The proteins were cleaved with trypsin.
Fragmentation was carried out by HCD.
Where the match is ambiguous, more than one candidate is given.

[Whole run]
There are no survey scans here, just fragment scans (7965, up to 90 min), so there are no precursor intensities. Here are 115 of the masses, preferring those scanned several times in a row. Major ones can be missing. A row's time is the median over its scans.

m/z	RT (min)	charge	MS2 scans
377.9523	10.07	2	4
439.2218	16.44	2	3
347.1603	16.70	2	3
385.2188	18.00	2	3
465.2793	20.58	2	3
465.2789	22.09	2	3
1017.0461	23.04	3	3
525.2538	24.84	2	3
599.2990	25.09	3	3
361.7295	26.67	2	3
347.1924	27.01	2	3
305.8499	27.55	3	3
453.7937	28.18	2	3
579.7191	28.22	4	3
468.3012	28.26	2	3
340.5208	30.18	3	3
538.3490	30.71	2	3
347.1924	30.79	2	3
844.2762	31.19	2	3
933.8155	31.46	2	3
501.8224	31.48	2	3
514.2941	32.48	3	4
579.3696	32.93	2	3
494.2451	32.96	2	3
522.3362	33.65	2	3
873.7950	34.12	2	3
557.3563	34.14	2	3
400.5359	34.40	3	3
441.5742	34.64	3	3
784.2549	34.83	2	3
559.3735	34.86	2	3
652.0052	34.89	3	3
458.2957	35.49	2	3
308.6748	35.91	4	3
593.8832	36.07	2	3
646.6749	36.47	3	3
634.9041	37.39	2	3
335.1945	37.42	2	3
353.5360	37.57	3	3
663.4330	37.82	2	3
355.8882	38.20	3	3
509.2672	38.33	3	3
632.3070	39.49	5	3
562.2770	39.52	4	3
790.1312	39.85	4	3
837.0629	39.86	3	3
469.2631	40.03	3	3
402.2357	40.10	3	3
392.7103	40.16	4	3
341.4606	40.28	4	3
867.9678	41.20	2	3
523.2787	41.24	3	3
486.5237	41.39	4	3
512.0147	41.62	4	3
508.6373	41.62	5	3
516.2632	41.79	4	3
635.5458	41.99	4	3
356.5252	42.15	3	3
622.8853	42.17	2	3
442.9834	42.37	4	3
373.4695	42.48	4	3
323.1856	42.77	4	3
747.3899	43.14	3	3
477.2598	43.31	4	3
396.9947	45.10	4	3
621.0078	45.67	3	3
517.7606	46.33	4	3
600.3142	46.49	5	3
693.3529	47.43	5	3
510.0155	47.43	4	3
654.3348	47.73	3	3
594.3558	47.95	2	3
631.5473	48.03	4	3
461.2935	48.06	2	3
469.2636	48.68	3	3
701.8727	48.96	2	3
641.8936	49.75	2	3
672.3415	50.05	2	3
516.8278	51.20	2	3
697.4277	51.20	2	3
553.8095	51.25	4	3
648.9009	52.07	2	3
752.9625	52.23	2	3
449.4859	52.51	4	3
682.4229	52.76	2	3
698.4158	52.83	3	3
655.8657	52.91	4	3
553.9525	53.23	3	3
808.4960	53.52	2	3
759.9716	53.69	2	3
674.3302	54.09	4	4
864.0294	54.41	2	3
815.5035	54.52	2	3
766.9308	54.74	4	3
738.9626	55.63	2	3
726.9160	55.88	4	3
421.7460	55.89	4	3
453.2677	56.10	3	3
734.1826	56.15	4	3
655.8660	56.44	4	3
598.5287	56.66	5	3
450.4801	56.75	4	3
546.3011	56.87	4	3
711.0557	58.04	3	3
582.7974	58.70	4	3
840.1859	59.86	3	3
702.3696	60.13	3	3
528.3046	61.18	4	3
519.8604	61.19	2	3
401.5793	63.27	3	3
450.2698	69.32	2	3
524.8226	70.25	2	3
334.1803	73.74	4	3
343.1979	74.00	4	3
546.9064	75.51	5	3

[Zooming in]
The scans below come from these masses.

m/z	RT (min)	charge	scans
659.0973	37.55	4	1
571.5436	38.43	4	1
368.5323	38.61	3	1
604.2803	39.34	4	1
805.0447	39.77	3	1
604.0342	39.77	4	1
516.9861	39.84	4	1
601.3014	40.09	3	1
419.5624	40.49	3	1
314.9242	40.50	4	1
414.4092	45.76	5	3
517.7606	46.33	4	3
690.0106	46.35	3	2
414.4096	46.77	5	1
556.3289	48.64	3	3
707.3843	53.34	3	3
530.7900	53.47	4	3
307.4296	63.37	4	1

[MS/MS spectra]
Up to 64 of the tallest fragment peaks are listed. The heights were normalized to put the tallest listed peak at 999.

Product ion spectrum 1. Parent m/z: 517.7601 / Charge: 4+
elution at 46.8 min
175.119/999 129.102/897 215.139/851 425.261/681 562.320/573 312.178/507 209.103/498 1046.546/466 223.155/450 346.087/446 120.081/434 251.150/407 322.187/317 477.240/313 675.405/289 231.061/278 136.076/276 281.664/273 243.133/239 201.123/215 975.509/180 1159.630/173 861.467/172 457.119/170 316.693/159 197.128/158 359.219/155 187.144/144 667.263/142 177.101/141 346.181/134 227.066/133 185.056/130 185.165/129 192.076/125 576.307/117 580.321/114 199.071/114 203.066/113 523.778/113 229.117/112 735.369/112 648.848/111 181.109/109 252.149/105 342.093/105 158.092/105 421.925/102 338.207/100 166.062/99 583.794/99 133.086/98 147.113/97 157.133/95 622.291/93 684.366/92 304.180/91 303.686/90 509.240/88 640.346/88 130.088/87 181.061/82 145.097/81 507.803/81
Peak identities:
175.119: y1
312.178: y2
425.261: y3
562.320: y4
281.664: y4 2+
675.405: y5
338.207: y5 2+
861.467: y7
975.509: y8
1046.546: y9
523.778: y9 2+
1159.630: y10
580.321: y10 2+
648.848: y11 2+
684.366: y12 2+
243.133: b2
158.092: y1-NH3
215.139: a2
181.109: internal AH-CO
201.123: internal DI-CO
203.066: internal DD-CO
209.103: internal AH
223.155: internal HI-CO
229.117: internal DI
231.061: internal DD
251.150: internal HI
322.187: internal IAH
346.087: internal DDD
ID: LEDDDIAHIANGELHIHR
Conf.: 99%

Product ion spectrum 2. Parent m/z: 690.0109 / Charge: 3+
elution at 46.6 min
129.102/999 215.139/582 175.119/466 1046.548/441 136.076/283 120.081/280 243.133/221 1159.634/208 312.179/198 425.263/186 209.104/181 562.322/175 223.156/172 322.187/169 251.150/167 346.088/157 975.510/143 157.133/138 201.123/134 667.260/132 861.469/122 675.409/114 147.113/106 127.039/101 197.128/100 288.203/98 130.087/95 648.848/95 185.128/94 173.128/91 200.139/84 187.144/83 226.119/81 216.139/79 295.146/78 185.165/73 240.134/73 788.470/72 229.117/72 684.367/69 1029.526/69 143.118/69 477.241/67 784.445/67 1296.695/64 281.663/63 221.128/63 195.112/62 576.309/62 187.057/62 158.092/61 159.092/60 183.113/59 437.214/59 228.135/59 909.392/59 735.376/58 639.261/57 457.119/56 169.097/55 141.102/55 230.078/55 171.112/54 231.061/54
The same neutral mass as scan 1, at another charge and at about the same time. Recurring here: that scan's y4 2+, y5, y7, y8, y9, y10, y11 2+ and y12 2+.
Peak identities:
175.119: y1
312.179: y2
425.263: y3
562.322: y4
281.663: y4 2+
675.409: y5
861.469: y7
975.510: y8
1046.548: y9
1159.634: y10
1296.695: y11
648.848: y11 2+
684.367: y12 2+
243.133: b2
909.392: b8
158.092: y1-NH3
1029.526: y9-NH3
215.139: a2
322.187: internal IAH
346.088: internal DDD
437.214: internal DIAH
ID: LEDDDIAHIANGELHIHR
Conf.: 99%

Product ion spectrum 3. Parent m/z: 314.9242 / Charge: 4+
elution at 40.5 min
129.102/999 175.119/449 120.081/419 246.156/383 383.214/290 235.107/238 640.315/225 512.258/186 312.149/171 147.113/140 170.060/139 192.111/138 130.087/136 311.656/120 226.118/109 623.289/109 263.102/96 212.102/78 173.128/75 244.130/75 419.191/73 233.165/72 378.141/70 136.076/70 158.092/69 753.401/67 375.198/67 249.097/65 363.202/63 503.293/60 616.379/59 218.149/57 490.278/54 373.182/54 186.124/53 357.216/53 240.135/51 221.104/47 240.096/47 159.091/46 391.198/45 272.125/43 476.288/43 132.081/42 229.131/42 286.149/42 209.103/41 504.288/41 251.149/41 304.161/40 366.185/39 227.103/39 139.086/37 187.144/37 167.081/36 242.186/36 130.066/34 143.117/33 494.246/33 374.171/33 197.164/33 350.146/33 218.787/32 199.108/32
Peak identities:
175.119: y1
246.156: y2
383.214: y3
192.111: y3 2+
512.258: y4
640.315: y5
753.401: y6
242.186: b2
357.216: b3
158.092: y1-NH3
229.131: y2-NH3
366.185: y3-NH3
494.246: y4-H2O
623.289: y5-NH3
311.656: y5-H2O 2+
312.149: y5-NH3 2+
244.130: b4-NH3 2+
209.103: internal HA
235.107: internal DF-CO
263.102: internal DF
391.198: internal KDF
120.081: imm. F
ID: IKDFIQEHAR
Conf.: 98%

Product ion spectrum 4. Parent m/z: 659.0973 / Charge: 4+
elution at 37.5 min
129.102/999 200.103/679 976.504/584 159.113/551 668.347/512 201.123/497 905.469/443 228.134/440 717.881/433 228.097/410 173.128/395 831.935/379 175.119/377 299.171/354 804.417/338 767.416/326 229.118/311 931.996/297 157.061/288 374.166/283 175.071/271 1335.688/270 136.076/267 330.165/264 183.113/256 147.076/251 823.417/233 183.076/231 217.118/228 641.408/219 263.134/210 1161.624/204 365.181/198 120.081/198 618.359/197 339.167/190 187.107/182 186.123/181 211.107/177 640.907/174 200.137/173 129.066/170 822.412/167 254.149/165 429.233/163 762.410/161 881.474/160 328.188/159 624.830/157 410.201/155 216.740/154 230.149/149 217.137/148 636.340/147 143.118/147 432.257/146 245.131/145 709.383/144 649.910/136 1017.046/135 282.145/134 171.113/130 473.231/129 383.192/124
Peak identities:
175.119: y1
432.257: y3
618.359: y5
804.417: y7
905.469: y8
976.504: y9
1161.624: y11
624.830: y12 2+
1335.688: y13
668.347: y13 2+
717.881: y14 2+
767.416: y15 2+
831.935: y16 2+
881.474: y17 2+
931.996: y18 2+
1017.046: y20 2+
175.071: b2
374.166: b4
473.231: b5
823.417: y16-NH3 2+
157.061: b2-H2O
228.097: b3-H2O
147.076: a2
143.118: internal AV-CO
159.113: internal VS-CO
171.113: internal AV
173.128: internal VT-CO
183.113: internal VT-H2O
186.123: internal GK
187.107: internal VS
200.103: internal AQ
201.123: internal VT
211.107: internal VE-H2O
228.134: internal QV
229.118: internal VE
299.171: internal AQV
328.188: internal VEV
330.165: internal TVE
429.233: internal VTVE
ID: SSAQVQAVTVEVVSSGKATGESVKER
Conf.: 99%

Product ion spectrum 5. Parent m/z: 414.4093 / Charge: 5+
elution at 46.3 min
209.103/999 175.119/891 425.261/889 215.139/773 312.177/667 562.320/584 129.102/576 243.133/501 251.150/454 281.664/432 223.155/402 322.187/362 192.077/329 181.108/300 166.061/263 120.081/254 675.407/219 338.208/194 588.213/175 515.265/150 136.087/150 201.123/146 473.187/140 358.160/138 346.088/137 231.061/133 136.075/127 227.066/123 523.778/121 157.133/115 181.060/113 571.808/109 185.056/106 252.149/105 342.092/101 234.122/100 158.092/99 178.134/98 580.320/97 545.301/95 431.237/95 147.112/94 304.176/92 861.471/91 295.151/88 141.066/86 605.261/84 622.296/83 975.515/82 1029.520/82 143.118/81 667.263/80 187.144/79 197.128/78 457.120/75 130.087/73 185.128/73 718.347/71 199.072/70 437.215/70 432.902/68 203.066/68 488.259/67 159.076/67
Same neutral mass as scan 2, at another charge and at about the same time. Shared peaks include scan 2's y1, y2, y3, y4, y4 2+, y5, y7 and y8.
Peak identities:
175.119: y1
312.177: y2
425.261: y3
562.320: y4
281.664: y4 2+
675.407: y5
338.208: y5 2+
861.471: y7
431.237: y7 2+
975.515: y8
488.259: y8 2+
523.778: y9 2+
580.320: y10 2+
432.902: y11 3+
243.133: b2
358.160: b3
473.187: b4
588.213: b5
158.092: y1-NH3
295.151: y2-NH3
1029.520: y9-NH3
515.265: y9-NH3 2+
571.808: y10-NH3 2+
215.139: a2
157.133: internal IA-CO
181.108: internal AH-CO
185.128: internal IA
203.066: internal DD-CO
209.103: internal AH
223.155: internal HI-CO
231.061: internal DD
251.150: internal HI
322.187: internal IAH
346.088: internal DDD
437.215: internal DIAH
ID: LEDDDIAHIANGELHIHR
Conf.: 99%

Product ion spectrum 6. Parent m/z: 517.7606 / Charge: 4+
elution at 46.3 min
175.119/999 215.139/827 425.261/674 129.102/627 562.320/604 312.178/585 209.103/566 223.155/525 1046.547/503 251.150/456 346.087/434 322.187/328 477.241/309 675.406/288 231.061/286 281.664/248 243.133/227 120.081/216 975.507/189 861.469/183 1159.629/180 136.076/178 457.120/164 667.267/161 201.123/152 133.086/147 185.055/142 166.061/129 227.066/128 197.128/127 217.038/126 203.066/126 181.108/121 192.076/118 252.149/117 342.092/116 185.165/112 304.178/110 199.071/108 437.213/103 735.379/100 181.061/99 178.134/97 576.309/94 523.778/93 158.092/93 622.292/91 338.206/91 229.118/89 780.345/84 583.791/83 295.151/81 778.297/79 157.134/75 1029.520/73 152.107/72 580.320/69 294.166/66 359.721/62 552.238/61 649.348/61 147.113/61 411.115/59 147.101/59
The same precursor as scan 1. Recurring here: scan 1's y5, y5 2+, y7, y8, y9, y9 2+, y10 and y10 2+.
Peak identities:
175.119: y1
312.178: y2
425.261: y3
562.320: y4
281.664: y4 2+
675.406: y5
338.206: y5 2+
861.469: y7
975.507: y8
1046.547: y9
523.778: y9 2+
1159.629: y10
580.320: y10 2+
243.133: b2
158.092: y1-NH3
294.166: y2-H2O
295.151: y2-NH3
1029.520: y9-NH3
215.139: a2
181.108: internal AH-CO
201.123: internal DI-CO
203.066: internal DD-CO
209.103: internal AH
223.155: internal HI-CO
229.118: internal DI
231.061: internal DD
251.150: internal HI
322.187: internal IAH
346.087: internal DDD
437.213: internal DIAH
ID: LEDDDIAHIANGELHIHR
Conf.: 99%

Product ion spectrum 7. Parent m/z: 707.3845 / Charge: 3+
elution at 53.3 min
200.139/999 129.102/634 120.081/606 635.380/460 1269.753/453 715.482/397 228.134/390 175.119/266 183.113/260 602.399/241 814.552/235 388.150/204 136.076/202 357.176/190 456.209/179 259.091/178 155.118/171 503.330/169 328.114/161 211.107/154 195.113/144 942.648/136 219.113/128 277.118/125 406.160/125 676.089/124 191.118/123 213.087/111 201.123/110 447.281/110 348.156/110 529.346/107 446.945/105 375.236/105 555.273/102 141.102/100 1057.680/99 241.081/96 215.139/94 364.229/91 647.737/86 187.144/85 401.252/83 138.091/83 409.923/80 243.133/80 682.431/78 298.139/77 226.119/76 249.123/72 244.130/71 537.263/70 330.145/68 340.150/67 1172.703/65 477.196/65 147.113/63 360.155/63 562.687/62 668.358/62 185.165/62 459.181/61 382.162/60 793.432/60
Peak identities:
175.119: y1
375.236: y3
503.330: y4
602.399: y5
715.482: y6
814.552: y7
942.648: y8
1057.680: y9
529.346: y9 2+
1172.703: y10
1269.753: y11
635.380: y11 2+
228.134: b2
357.176: b3
211.107: b2-NH3
340.150: b3-NH3
200.139: a2
183.113: internal TV-H2O
191.118: internal FA-CO
201.123: internal TV
213.087: internal PD
215.139: internal LE-CO
219.113: internal FA
241.081: internal EE-H2O
243.133: internal LE
244.130: internal DK
249.123: internal EF-CO
259.091: internal EE
277.118: internal EF
328.114: internal PDD
330.145: internal EFA-H2O
348.156: internal EFA
360.155: internal FPD
388.150: internal EEF-H2O
406.160: internal EEF
456.209: internal PDDK
477.196: internal EEFA
555.273: internal PDDKV
668.358: internal PDDKVI
120.081: imm. F
ID: NLEEFAFPDDKVIVKTVR
Conf.: 99%

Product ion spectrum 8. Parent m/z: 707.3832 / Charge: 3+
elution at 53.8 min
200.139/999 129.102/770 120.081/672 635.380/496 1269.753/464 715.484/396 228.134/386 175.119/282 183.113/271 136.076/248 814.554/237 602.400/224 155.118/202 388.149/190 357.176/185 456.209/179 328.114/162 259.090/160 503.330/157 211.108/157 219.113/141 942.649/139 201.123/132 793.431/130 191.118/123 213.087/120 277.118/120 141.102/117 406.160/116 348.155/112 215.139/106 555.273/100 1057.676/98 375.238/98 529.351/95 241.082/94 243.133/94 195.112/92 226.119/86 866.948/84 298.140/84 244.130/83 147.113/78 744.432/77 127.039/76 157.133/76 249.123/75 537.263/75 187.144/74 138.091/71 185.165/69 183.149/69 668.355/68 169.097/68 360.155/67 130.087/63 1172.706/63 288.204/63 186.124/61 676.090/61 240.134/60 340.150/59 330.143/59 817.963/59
The same precursor as scan 7. The peaks in common include that scan's y5, y6, y7, y8, y9, y10, y11 and y11 2+.
Peak identities:
175.119: y1
375.238: y3
503.330: y4
602.400: y5
715.484: y6
814.554: y7
942.649: y8
1057.676: y9
1172.706: y10
1269.753: y11
635.380: y11 2+
744.432: y13 2+
817.963: y14 2+
228.134: b2
357.176: b3
211.108: b2-NH3
340.150: b3-NH3
200.139: a2
183.113: internal TV-H2O
191.118: internal FA-CO
201.123: internal TV
213.087: internal PD
215.139: internal LE-CO
219.113: internal FA
241.082: internal EE-H2O
243.133: internal LE
244.130: internal DK
249.123: internal EF-CO
259.090: internal EE
277.118: internal EF
328.114: internal PDD
330.143: internal EFA-H2O
348.155: internal EFA
360.155: internal FPD
388.149: internal EEF-H2O
406.160: internal EEF
456.209: internal PDDK
120.081: imm. F
ID: NLEEFAFPDDKVIVKTVR
Conf.: 99%

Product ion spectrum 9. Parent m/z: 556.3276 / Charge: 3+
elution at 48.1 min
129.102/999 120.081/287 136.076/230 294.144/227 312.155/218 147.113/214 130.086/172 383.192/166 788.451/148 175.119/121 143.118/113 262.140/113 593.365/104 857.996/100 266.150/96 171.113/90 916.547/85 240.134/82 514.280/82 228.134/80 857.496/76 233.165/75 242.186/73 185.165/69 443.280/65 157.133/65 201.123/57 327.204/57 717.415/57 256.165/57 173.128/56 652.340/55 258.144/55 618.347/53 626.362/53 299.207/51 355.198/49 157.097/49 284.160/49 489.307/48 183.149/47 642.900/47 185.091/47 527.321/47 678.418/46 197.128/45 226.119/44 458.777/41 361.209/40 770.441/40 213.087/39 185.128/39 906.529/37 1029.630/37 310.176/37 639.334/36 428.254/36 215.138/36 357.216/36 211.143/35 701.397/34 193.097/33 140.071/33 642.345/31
Peak identities:
147.113: y1
262.140: y2
361.209: y3
489.307: y4
618.347: y5
717.415: y6
788.451: y7
916.547: y8
458.777: y8 2+
1029.630: y9
593.365: y11 2+
642.900: y12 2+
678.418: y13 2+
213.087: b2
312.155: b3
383.192: b4
129.102: y1-H2O
130.086: y1-NH3
770.441: y7-H2O
294.144: b3-H2O
185.091: a2
284.160: a3
355.198: a4
228.134: internal AVG
256.165: internal VGV
299.207: internal KAV
327.204: internal VAVG
357.216: internal VEK
428.254: internal KAVE
ID: [Gln->pyro-Glu]-QTVAVGVIKAVEKVDK
Conf.: 99%

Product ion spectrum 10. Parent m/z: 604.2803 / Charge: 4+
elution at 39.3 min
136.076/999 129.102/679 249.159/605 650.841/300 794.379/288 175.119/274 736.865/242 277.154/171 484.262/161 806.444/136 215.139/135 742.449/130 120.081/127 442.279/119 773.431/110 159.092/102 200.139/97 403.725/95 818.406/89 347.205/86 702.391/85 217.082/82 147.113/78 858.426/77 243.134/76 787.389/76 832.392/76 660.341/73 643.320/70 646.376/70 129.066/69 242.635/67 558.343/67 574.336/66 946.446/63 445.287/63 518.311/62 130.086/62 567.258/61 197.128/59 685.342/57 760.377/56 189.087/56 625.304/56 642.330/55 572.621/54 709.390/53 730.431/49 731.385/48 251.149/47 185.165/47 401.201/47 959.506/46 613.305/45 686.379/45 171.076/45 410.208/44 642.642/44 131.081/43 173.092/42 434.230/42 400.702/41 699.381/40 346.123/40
Peak identities:
175.119: y1
445.287: y4
574.336: y5
702.391: y6
773.431: y7
959.506: y8
660.341: b5
832.392: b7
642.330: b5-H2O
643.320: b5-NH3
200.139: a2
346.123: internal SEE
120.081: imm. F
136.076: imm. Y
159.092: imm. W
ID: NIRFEGDN[Deamidated]YSEEWAQEAAKR
Conf.: 85%
Not ruled out: something unlisted (15%)

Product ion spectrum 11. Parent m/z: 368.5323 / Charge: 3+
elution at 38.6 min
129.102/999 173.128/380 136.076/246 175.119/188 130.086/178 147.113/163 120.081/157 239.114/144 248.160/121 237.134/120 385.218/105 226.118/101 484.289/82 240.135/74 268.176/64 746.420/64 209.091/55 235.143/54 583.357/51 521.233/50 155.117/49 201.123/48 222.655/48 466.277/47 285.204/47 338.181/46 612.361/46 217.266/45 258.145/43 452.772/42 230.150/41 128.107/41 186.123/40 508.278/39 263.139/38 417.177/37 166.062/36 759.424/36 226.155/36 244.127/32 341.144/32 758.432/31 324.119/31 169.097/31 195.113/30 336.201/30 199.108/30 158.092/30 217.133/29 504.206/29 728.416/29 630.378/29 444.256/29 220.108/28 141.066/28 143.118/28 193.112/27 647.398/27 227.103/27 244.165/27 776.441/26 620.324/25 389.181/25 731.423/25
Peak identities:
147.113: y1
248.160: y2
385.218: y3
193.112: y3 2+
484.289: y4
583.357: y5
746.420: y6
521.233: b4
129.102: y1-H2O
130.086: y1-NH3
230.150: y2-H2O
466.277: y4-H2O
728.416: y6-H2O
341.144: b3-NH3
504.206: b4-NH3
336.201: internal VVH
338.181: internal VHT
136.076: imm. Y
ID: NDKYVVHTK
Conf.: 99%

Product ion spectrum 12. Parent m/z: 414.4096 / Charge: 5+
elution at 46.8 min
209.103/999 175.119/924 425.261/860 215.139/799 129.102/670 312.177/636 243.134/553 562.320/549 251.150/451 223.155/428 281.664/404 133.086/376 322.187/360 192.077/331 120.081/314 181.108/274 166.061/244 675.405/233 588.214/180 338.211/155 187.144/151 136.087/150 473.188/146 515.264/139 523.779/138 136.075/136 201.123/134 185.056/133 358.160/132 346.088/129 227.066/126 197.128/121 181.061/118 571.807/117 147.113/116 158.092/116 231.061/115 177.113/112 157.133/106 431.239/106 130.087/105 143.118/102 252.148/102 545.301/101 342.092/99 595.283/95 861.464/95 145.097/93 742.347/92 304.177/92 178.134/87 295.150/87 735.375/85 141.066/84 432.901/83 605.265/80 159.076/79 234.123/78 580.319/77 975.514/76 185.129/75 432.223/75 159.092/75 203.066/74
Same neutral mass as scan 1, at another charge and at about the same time. Recurring here: that scan's y3, y4, y4 2+, y5, y7, y8, y9 2+ and y10 2+.
Peak identities:
175.119: y1
312.177: y2
425.261: y3
562.320: y4
281.664: y4 2+
675.405: y5
861.464: y7
431.239: y7 2+
975.514: y8
523.779: y9 2+
580.319: y10 2+
432.901: y11 3+
243.134: b2
358.160: b3
473.188: b4
588.214: b5
158.092: y1-NH3
295.150: y2-NH3
515.264: y9-NH3 2+
571.807: y10-NH3 2+
215.139: a2
157.133: internal IA-CO
181.108: internal AH-CO
185.129: internal IA
203.066: internal DD-CO
209.103: internal AH
223.155: internal HI-CO
231.061: internal DD
251.150: internal HI
322.187: internal IAH
346.088: internal DDD
ID: LEDDDIAHIANGELHIHR
Conf.: 99%

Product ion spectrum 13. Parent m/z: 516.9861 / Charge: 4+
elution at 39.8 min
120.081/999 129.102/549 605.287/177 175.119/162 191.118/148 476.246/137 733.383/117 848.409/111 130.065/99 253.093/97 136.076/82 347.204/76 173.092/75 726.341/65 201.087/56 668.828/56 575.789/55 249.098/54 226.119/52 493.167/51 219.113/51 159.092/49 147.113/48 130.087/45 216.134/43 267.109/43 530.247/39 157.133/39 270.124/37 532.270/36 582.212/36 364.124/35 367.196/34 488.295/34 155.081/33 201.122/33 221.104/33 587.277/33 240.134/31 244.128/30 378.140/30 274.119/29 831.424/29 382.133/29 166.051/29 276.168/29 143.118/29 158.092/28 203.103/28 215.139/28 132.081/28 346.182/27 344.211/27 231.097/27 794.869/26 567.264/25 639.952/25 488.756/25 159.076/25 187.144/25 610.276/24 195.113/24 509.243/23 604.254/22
Peak identities:
175.119: y1
276.168: y2
347.204: y3
476.246: y4
605.287: y5
733.383: y6
367.196: y6 2+
848.409: y7
488.756: y8 2+
532.270: y9 2+
575.789: y10 2+
668.828: y11 2+
726.341: y12 2+
794.869: y13 2+
530.247: y13 3+
639.952: y16 3+
219.113: b2
158.092: y1-NH3
587.277: y5-H2O
191.118: a2
155.081: internal AT-H2O
173.092: internal AT
201.087: internal AE
216.134: internal SK
244.128: internal KD
249.098: internal EH-H2O
253.093: internal HD
267.109: internal EH
274.119: internal WS
364.124: internal EHD-H2O
382.133: internal EHD
120.081: imm. F
159.092: imm. W
ID: FAEEHDWSSKDKEEATR
Conf.: 99%

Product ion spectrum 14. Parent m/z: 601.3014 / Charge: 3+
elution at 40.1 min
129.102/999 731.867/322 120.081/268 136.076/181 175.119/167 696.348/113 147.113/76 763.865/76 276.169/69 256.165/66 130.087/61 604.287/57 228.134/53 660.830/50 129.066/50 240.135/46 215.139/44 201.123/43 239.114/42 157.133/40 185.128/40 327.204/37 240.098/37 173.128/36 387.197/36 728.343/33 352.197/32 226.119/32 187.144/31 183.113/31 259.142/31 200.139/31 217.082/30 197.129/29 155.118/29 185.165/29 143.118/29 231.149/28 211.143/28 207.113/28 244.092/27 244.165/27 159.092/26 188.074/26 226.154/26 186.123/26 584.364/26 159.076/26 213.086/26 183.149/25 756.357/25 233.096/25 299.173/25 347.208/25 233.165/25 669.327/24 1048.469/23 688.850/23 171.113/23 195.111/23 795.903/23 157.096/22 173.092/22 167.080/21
Peak identities:
175.119: y1
728.343: y12 2+
276.169: b2
347.208: b3
763.865: b13 2+
696.348: y12-CH4SO 2+
259.142: b2-NH3
584.364: b6-H2O
256.165: internal AAL
120.081: imm. F
136.076: imm. Y
ID: FKAALAAYEEREM[Oxidation]TR
Conf.: 90%

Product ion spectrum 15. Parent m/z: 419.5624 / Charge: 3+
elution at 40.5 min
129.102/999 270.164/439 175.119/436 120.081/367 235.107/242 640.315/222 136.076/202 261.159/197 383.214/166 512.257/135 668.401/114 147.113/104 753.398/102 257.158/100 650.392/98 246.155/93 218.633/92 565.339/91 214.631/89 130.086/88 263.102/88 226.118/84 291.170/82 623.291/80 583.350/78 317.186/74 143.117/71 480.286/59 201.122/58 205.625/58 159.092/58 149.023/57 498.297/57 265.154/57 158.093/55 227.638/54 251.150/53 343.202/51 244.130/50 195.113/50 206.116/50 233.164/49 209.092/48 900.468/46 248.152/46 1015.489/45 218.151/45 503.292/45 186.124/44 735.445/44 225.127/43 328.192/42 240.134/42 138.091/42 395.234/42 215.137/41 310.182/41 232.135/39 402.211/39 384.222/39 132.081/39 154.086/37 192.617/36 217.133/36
The same neutral mass as scan 3, in a different charge state and at about the same time. The peaks in common include that scan's y1, y2, y3, y4, y5 and y6.
Peak identities:
175.119: y1
246.155: y2
383.214: y3
512.257: y4
640.315: y5
753.398: y6
900.468: y7
1015.489: y8
158.093: y1-NH3
623.291: y5-NH3
244.130: b4-NH3 2+
120.081: imm. F
ID: IKDFIQEHAR
Conf.: 99%

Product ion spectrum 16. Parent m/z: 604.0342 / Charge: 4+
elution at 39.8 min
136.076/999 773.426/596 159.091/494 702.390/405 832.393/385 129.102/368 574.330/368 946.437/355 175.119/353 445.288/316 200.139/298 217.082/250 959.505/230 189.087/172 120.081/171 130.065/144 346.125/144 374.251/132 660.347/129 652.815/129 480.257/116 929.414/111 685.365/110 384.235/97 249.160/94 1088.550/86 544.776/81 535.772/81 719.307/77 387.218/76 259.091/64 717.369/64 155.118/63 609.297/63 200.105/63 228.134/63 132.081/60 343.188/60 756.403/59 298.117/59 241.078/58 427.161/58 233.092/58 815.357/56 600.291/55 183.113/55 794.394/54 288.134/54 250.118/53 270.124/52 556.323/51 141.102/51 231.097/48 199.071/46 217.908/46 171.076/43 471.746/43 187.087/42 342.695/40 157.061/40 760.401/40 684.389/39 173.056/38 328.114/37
Against scan 10, the neutral mass is about 0.98 Da lighter. The peaks in common include that scan's b5, b7, y1, y4, y5, y6, y7 and y8.
Peak identities:
175.119: y1
374.251: y3
445.288: y4
574.330: y5
702.390: y6
773.426: y7
387.218: y7 2+
959.505: y8
480.257: y8 2+
1088.550: y9
544.776: y9 2+
609.297: y10 2+
652.815: y11 2+
228.134: b2
384.235: b3
660.347: b5
717.369: b6
832.393: b7
946.437: b8
556.323: y5-H2O
685.365: y6-NH3
342.695: y6-H2O 2+
343.188: y6-NH3 2+
756.403: y7-NH3
471.746: y8-NH3 2+
535.772: y9-H2O 2+
600.291: y10-H2O 2+
929.414: b8-NH3
200.139: a2
173.056: internal GD
189.087: internal SE-CO
199.071: internal SE-H2O
200.105: internal AQ
217.082: internal SE
231.097: internal EE-CO
259.091: internal EE
328.114: internal SEE-H2O
346.125: internal SEE
120.081: imm. F
136.076: imm. Y
159.091: imm. W
ID: NIRFEGDNYSEEWAQEAAKR
Conf.: 99%

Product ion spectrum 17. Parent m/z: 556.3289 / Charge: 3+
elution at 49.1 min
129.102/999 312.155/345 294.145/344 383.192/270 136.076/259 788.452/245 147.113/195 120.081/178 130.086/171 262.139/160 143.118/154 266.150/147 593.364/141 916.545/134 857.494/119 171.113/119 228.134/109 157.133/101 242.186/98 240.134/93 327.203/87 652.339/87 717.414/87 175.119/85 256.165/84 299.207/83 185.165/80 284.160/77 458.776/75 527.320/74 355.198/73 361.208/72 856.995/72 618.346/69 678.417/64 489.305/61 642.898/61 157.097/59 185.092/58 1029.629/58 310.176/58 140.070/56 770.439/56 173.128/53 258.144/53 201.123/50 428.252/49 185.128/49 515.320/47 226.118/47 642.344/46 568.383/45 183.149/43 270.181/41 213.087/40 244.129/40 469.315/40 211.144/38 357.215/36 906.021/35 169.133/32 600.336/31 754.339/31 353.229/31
Same precursor as scan 9. Shared peaks include that scan's y6, y7, y8, y8 2+, y9, y11 2+, y12 2+ and y13 2+.
Peak identities:
147.113: y1
262.139: y2
361.208: y3
489.305: y4
618.346: y5
717.414: y6
788.452: y7
916.545: y8
458.776: y8 2+
1029.629: y9
515.320: y9 2+
593.364: y11 2+
642.898: y12 2+
678.417: y13 2+
213.087: b2
312.155: b3
383.192: b4
129.102: y1-H2O
130.086: y1-NH3
244.129: y2-H2O
600.336: y5-H2O
770.439: y7-H2O
294.145: b3-H2O
185.092: a2
284.160: a3
355.198: a4
143.118: internal VA-CO
157.097: internal VG
171.113: internal VA
173.128: internal TV-CO
201.123: internal TV
228.134: internal AVG
240.134: internal EK-H2O
242.186: internal IK
256.165: internal VGV
258.144: internal EK
270.181: internal VAV
299.207: internal KAV
327.203: internal VAVG
357.215: internal VEK
428.252: internal KAVE
ID: [Gln->pyro-Glu]-QTVAVGVIKAVEKVDK
Conf.: 99%

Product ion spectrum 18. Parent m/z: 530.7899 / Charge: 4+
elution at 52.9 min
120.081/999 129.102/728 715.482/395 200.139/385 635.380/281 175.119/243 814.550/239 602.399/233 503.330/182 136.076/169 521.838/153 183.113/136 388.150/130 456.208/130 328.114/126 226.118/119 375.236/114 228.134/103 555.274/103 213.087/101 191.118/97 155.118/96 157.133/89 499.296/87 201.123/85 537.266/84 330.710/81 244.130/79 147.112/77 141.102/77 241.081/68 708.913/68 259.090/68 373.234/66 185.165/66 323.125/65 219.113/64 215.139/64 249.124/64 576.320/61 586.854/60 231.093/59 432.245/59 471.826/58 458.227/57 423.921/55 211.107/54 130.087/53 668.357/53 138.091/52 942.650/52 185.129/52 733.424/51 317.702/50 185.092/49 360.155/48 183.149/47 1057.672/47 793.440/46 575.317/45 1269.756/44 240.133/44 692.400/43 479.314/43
The same neutral mass as scan 7, at another charge and at about the same time. The peaks in common include scan 7's y4, y5, y6, y7, y8, y9, y11 and y11 2+.
Peak identities:
175.119: y1
375.236: y3
503.330: y4
602.399: y5
715.482: y6
814.550: y7
942.650: y8
471.826: y8 2+
1057.672: y9
586.854: y10 2+
1269.756: y11
635.380: y11 2+
423.921: y11 3+
708.913: y12 2+
228.134: b2
211.107: b2-NH3
200.139: a2
183.113: internal TV-H2O
185.092: internal PD-CO
191.118: internal FA-CO
201.123: internal TV
213.087: internal PD
219.113: internal FA
241.081: internal EE-H2O
244.130: internal DK
259.090: internal EE
328.114: internal PDD
360.155: internal FPD
456.208: internal PDDK
458.227: internal DDKV
555.274: internal PDDKV
668.357: internal PDDKVI
120.081: imm. F
ID: NLEEFAFPDDKVIVKTVR
Conf.: 99%

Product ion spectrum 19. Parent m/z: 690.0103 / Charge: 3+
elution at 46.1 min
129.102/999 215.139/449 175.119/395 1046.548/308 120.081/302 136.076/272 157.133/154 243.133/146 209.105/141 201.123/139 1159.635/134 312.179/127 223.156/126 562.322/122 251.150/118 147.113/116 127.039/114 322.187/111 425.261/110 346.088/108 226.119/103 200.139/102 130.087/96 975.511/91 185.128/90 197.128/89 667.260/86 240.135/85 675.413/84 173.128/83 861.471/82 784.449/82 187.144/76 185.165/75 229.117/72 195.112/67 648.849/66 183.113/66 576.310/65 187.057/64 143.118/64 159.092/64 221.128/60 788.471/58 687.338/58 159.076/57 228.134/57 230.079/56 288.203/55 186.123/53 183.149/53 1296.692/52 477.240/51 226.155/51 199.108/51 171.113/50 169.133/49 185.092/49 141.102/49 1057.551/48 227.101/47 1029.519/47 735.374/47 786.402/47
Same neutral mass as scan 5, in a different charge state and at about the same time. Recurring here: that scan's b2, y1, y2, y3, y4, y7 and y8.
Peak identities:
175.119: y1
312.179: y2
425.261: y3
562.322: y4
861.471: y7
975.511: y8
1046.548: y9
1159.635: y10
1296.692: y11
648.849: y11 2+
243.133: b2
1029.519: y9-NH3
215.139: a2
322.187: internal IAH
346.088: internal DDD
ID: LEDDDIAHIANGELHIHR
Conf.: 99%

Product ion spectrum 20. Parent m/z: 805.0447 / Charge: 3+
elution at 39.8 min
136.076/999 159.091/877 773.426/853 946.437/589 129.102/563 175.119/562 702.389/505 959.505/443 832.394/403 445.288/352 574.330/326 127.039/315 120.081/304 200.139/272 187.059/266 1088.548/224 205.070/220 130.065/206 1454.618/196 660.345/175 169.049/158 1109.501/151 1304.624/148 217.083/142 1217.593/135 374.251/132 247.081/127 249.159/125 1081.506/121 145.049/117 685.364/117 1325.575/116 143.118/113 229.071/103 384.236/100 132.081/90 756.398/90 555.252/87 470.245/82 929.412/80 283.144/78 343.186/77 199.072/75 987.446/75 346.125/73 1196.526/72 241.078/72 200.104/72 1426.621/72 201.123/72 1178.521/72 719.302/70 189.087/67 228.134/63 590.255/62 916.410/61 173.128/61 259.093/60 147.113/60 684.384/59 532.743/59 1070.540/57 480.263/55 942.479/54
The same neutral mass as scan 16, in a different charge state and at about the same time. Shared peaks include scan 16's y1, y3, y4, y5, y6, y7, y8 and y9.
Peak identities:
175.119: y1
374.251: y3
445.288: y4
574.330: y5
702.389: y6
773.426: y7
959.505: y8
1088.548: y9
1217.593: y10
1304.624: y11
228.134: b2
384.236: b3
660.345: b5
832.394: b7
946.437: b8
1109.501: b9
555.252: b9 2+
1196.526: b10
1325.575: b11
1454.618: b12
684.384: y6-H2O
685.364: y6-NH3
343.186: y6-NH3 2+
756.398: y7-NH3
942.479: y8-NH3
1070.540: y9-H2O
929.412: b8-NH3
1178.521: b10-H2O
590.255: b10-NH3 2+
719.302: b12-NH3 2+
200.139: a2
1081.506: a9
1426.621: a12
189.087: internal SE-CO
199.072: internal SE-H2O
200.104: internal AQ
217.083: internal SE
259.093: internal EE
346.125: internal SEE
120.081: imm. F
136.076: imm. Y
159.091: imm. W
ID: NIRFEGDNYSEEWAQEAAKR
Conf.: 99%

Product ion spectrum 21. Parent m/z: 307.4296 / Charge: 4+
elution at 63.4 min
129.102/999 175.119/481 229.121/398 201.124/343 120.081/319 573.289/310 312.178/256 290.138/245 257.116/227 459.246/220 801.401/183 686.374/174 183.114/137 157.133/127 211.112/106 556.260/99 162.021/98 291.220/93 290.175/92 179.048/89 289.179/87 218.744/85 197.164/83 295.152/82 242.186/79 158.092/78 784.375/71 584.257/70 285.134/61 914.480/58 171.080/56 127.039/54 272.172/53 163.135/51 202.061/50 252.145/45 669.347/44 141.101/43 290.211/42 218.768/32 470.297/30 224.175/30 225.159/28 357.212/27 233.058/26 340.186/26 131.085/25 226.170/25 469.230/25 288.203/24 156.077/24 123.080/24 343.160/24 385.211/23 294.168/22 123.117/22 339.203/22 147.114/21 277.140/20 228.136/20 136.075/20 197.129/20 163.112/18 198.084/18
Peak identities:
175.119: y1
312.178: y2
459.246: y3
573.289: y4
686.374: y5
801.401: y6
914.480: y7
158.092: y1-NH3
294.168: y2-H2O
295.152: y2-NH3
556.260: y4-NH3
669.347: y5-NH3
784.375: y6-NH3
157.133: a2
343.160: internal DIN
357.212: internal KLD
470.297: internal LKLD
120.081: imm. F
ID: ALKLDINFHR
Conf.: 99%

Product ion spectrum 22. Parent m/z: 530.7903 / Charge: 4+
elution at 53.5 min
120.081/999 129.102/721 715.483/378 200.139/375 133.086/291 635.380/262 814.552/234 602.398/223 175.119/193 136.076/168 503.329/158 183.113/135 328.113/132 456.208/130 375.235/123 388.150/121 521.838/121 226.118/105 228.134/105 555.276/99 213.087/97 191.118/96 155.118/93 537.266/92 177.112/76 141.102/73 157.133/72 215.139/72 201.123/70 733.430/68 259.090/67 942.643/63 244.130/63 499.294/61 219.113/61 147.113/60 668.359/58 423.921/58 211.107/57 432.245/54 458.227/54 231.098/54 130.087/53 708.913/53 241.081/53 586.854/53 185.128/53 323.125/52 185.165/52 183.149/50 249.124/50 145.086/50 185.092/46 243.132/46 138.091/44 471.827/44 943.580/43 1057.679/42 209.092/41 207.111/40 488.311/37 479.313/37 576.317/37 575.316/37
Same neutral mass as scan 7, at another charge and at about the same time. Recurring here: scan 7's y3, y4, y5, y6, y7, y8, y9 and y11 2+.
Peak identities:
175.119: y1
375.235: y3
503.329: y4
602.398: y5
715.483: y6
814.552: y7
942.643: y8
471.827: y8 2+
1057.679: y9
586.854: y10 2+
635.380: y11 2+
423.921: y11 3+
708.913: y12 2+
228.134: b2
211.107: b2-NH3
200.139: a2
183.113: internal TV-H2O
185.092: internal PD-CO
191.118: internal FA-CO
201.123: internal TV
213.087: internal PD
215.139: internal LE-CO
219.113: internal FA
243.132: internal LE
244.130: internal DK
328.113: internal PDD
456.208: internal PDDK
458.227: internal DDKV
555.276: internal PDDKV
668.359: internal PDDKVI
120.081: imm. F
ID: NLEEFAFPDDKVIVKTVR
Conf.: 99%

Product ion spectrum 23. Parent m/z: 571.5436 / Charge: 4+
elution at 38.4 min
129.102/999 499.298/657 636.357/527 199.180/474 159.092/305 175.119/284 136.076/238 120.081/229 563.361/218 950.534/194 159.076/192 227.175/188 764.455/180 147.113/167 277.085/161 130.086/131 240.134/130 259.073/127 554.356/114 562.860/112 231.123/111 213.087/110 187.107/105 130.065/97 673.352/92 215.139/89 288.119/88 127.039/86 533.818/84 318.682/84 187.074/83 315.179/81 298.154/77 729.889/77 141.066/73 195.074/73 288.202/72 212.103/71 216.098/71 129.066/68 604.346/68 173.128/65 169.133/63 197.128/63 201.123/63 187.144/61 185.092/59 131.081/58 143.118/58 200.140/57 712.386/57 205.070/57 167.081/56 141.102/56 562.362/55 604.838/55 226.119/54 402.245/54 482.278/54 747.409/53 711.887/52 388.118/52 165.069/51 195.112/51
Peak identities:
175.119: y1
288.202: y2
402.245: y3
499.298: y4
636.357: y5
318.682: y5 2+
764.455: y6
950.534: y7
604.346: y10 2+
711.887: y12 2+
747.409: y13 2+
227.175: b2
482.278: y4-NH3
199.180: a2
288.119: internal TGE
159.092: imm. W
712.386: y12 2+ M+1
ID: LLTGEM[Oxidation]EANTGTVWKHPNLR
Conf.: 99%

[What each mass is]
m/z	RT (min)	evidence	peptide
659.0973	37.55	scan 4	SSAQVQAVTVEVVSSGKATGESVKER
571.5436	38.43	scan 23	LLTGEM[Oxidation]EANTGTVWKHPNLR
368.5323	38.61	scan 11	NDKYVVHTK
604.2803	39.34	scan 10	NIRFEGDN[Deamidated]YSEEWAQEAAKR
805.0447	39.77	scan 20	NIRFEGDNYSEEWAQEAAKR
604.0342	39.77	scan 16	NIRFEGDNYSEEWAQEAAKR
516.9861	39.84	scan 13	FAEEHDWSSKDKEEATR
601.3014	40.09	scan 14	FKAALAAYEEREM[Oxidation]TR
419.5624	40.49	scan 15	IKDFIQEHAR
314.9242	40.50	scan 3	IKDFIQEHAR
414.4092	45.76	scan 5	LEDDDIAHIANGELHIHR
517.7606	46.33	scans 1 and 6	LEDDDIAHIANGELHIHR
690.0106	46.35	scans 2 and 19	LEDDDIAHIANGELHIHR
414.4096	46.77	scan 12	LEDDDIAHIANGELHIHR
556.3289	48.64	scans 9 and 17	[Gln->pyro-Glu]-QTVAVGVIKAVEKVDK
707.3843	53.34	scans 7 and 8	NLEEFAFPDDKVIVKTVR
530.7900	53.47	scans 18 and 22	NLEEFAFPDDKVIVKTVR
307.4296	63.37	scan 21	ALKLDINFHR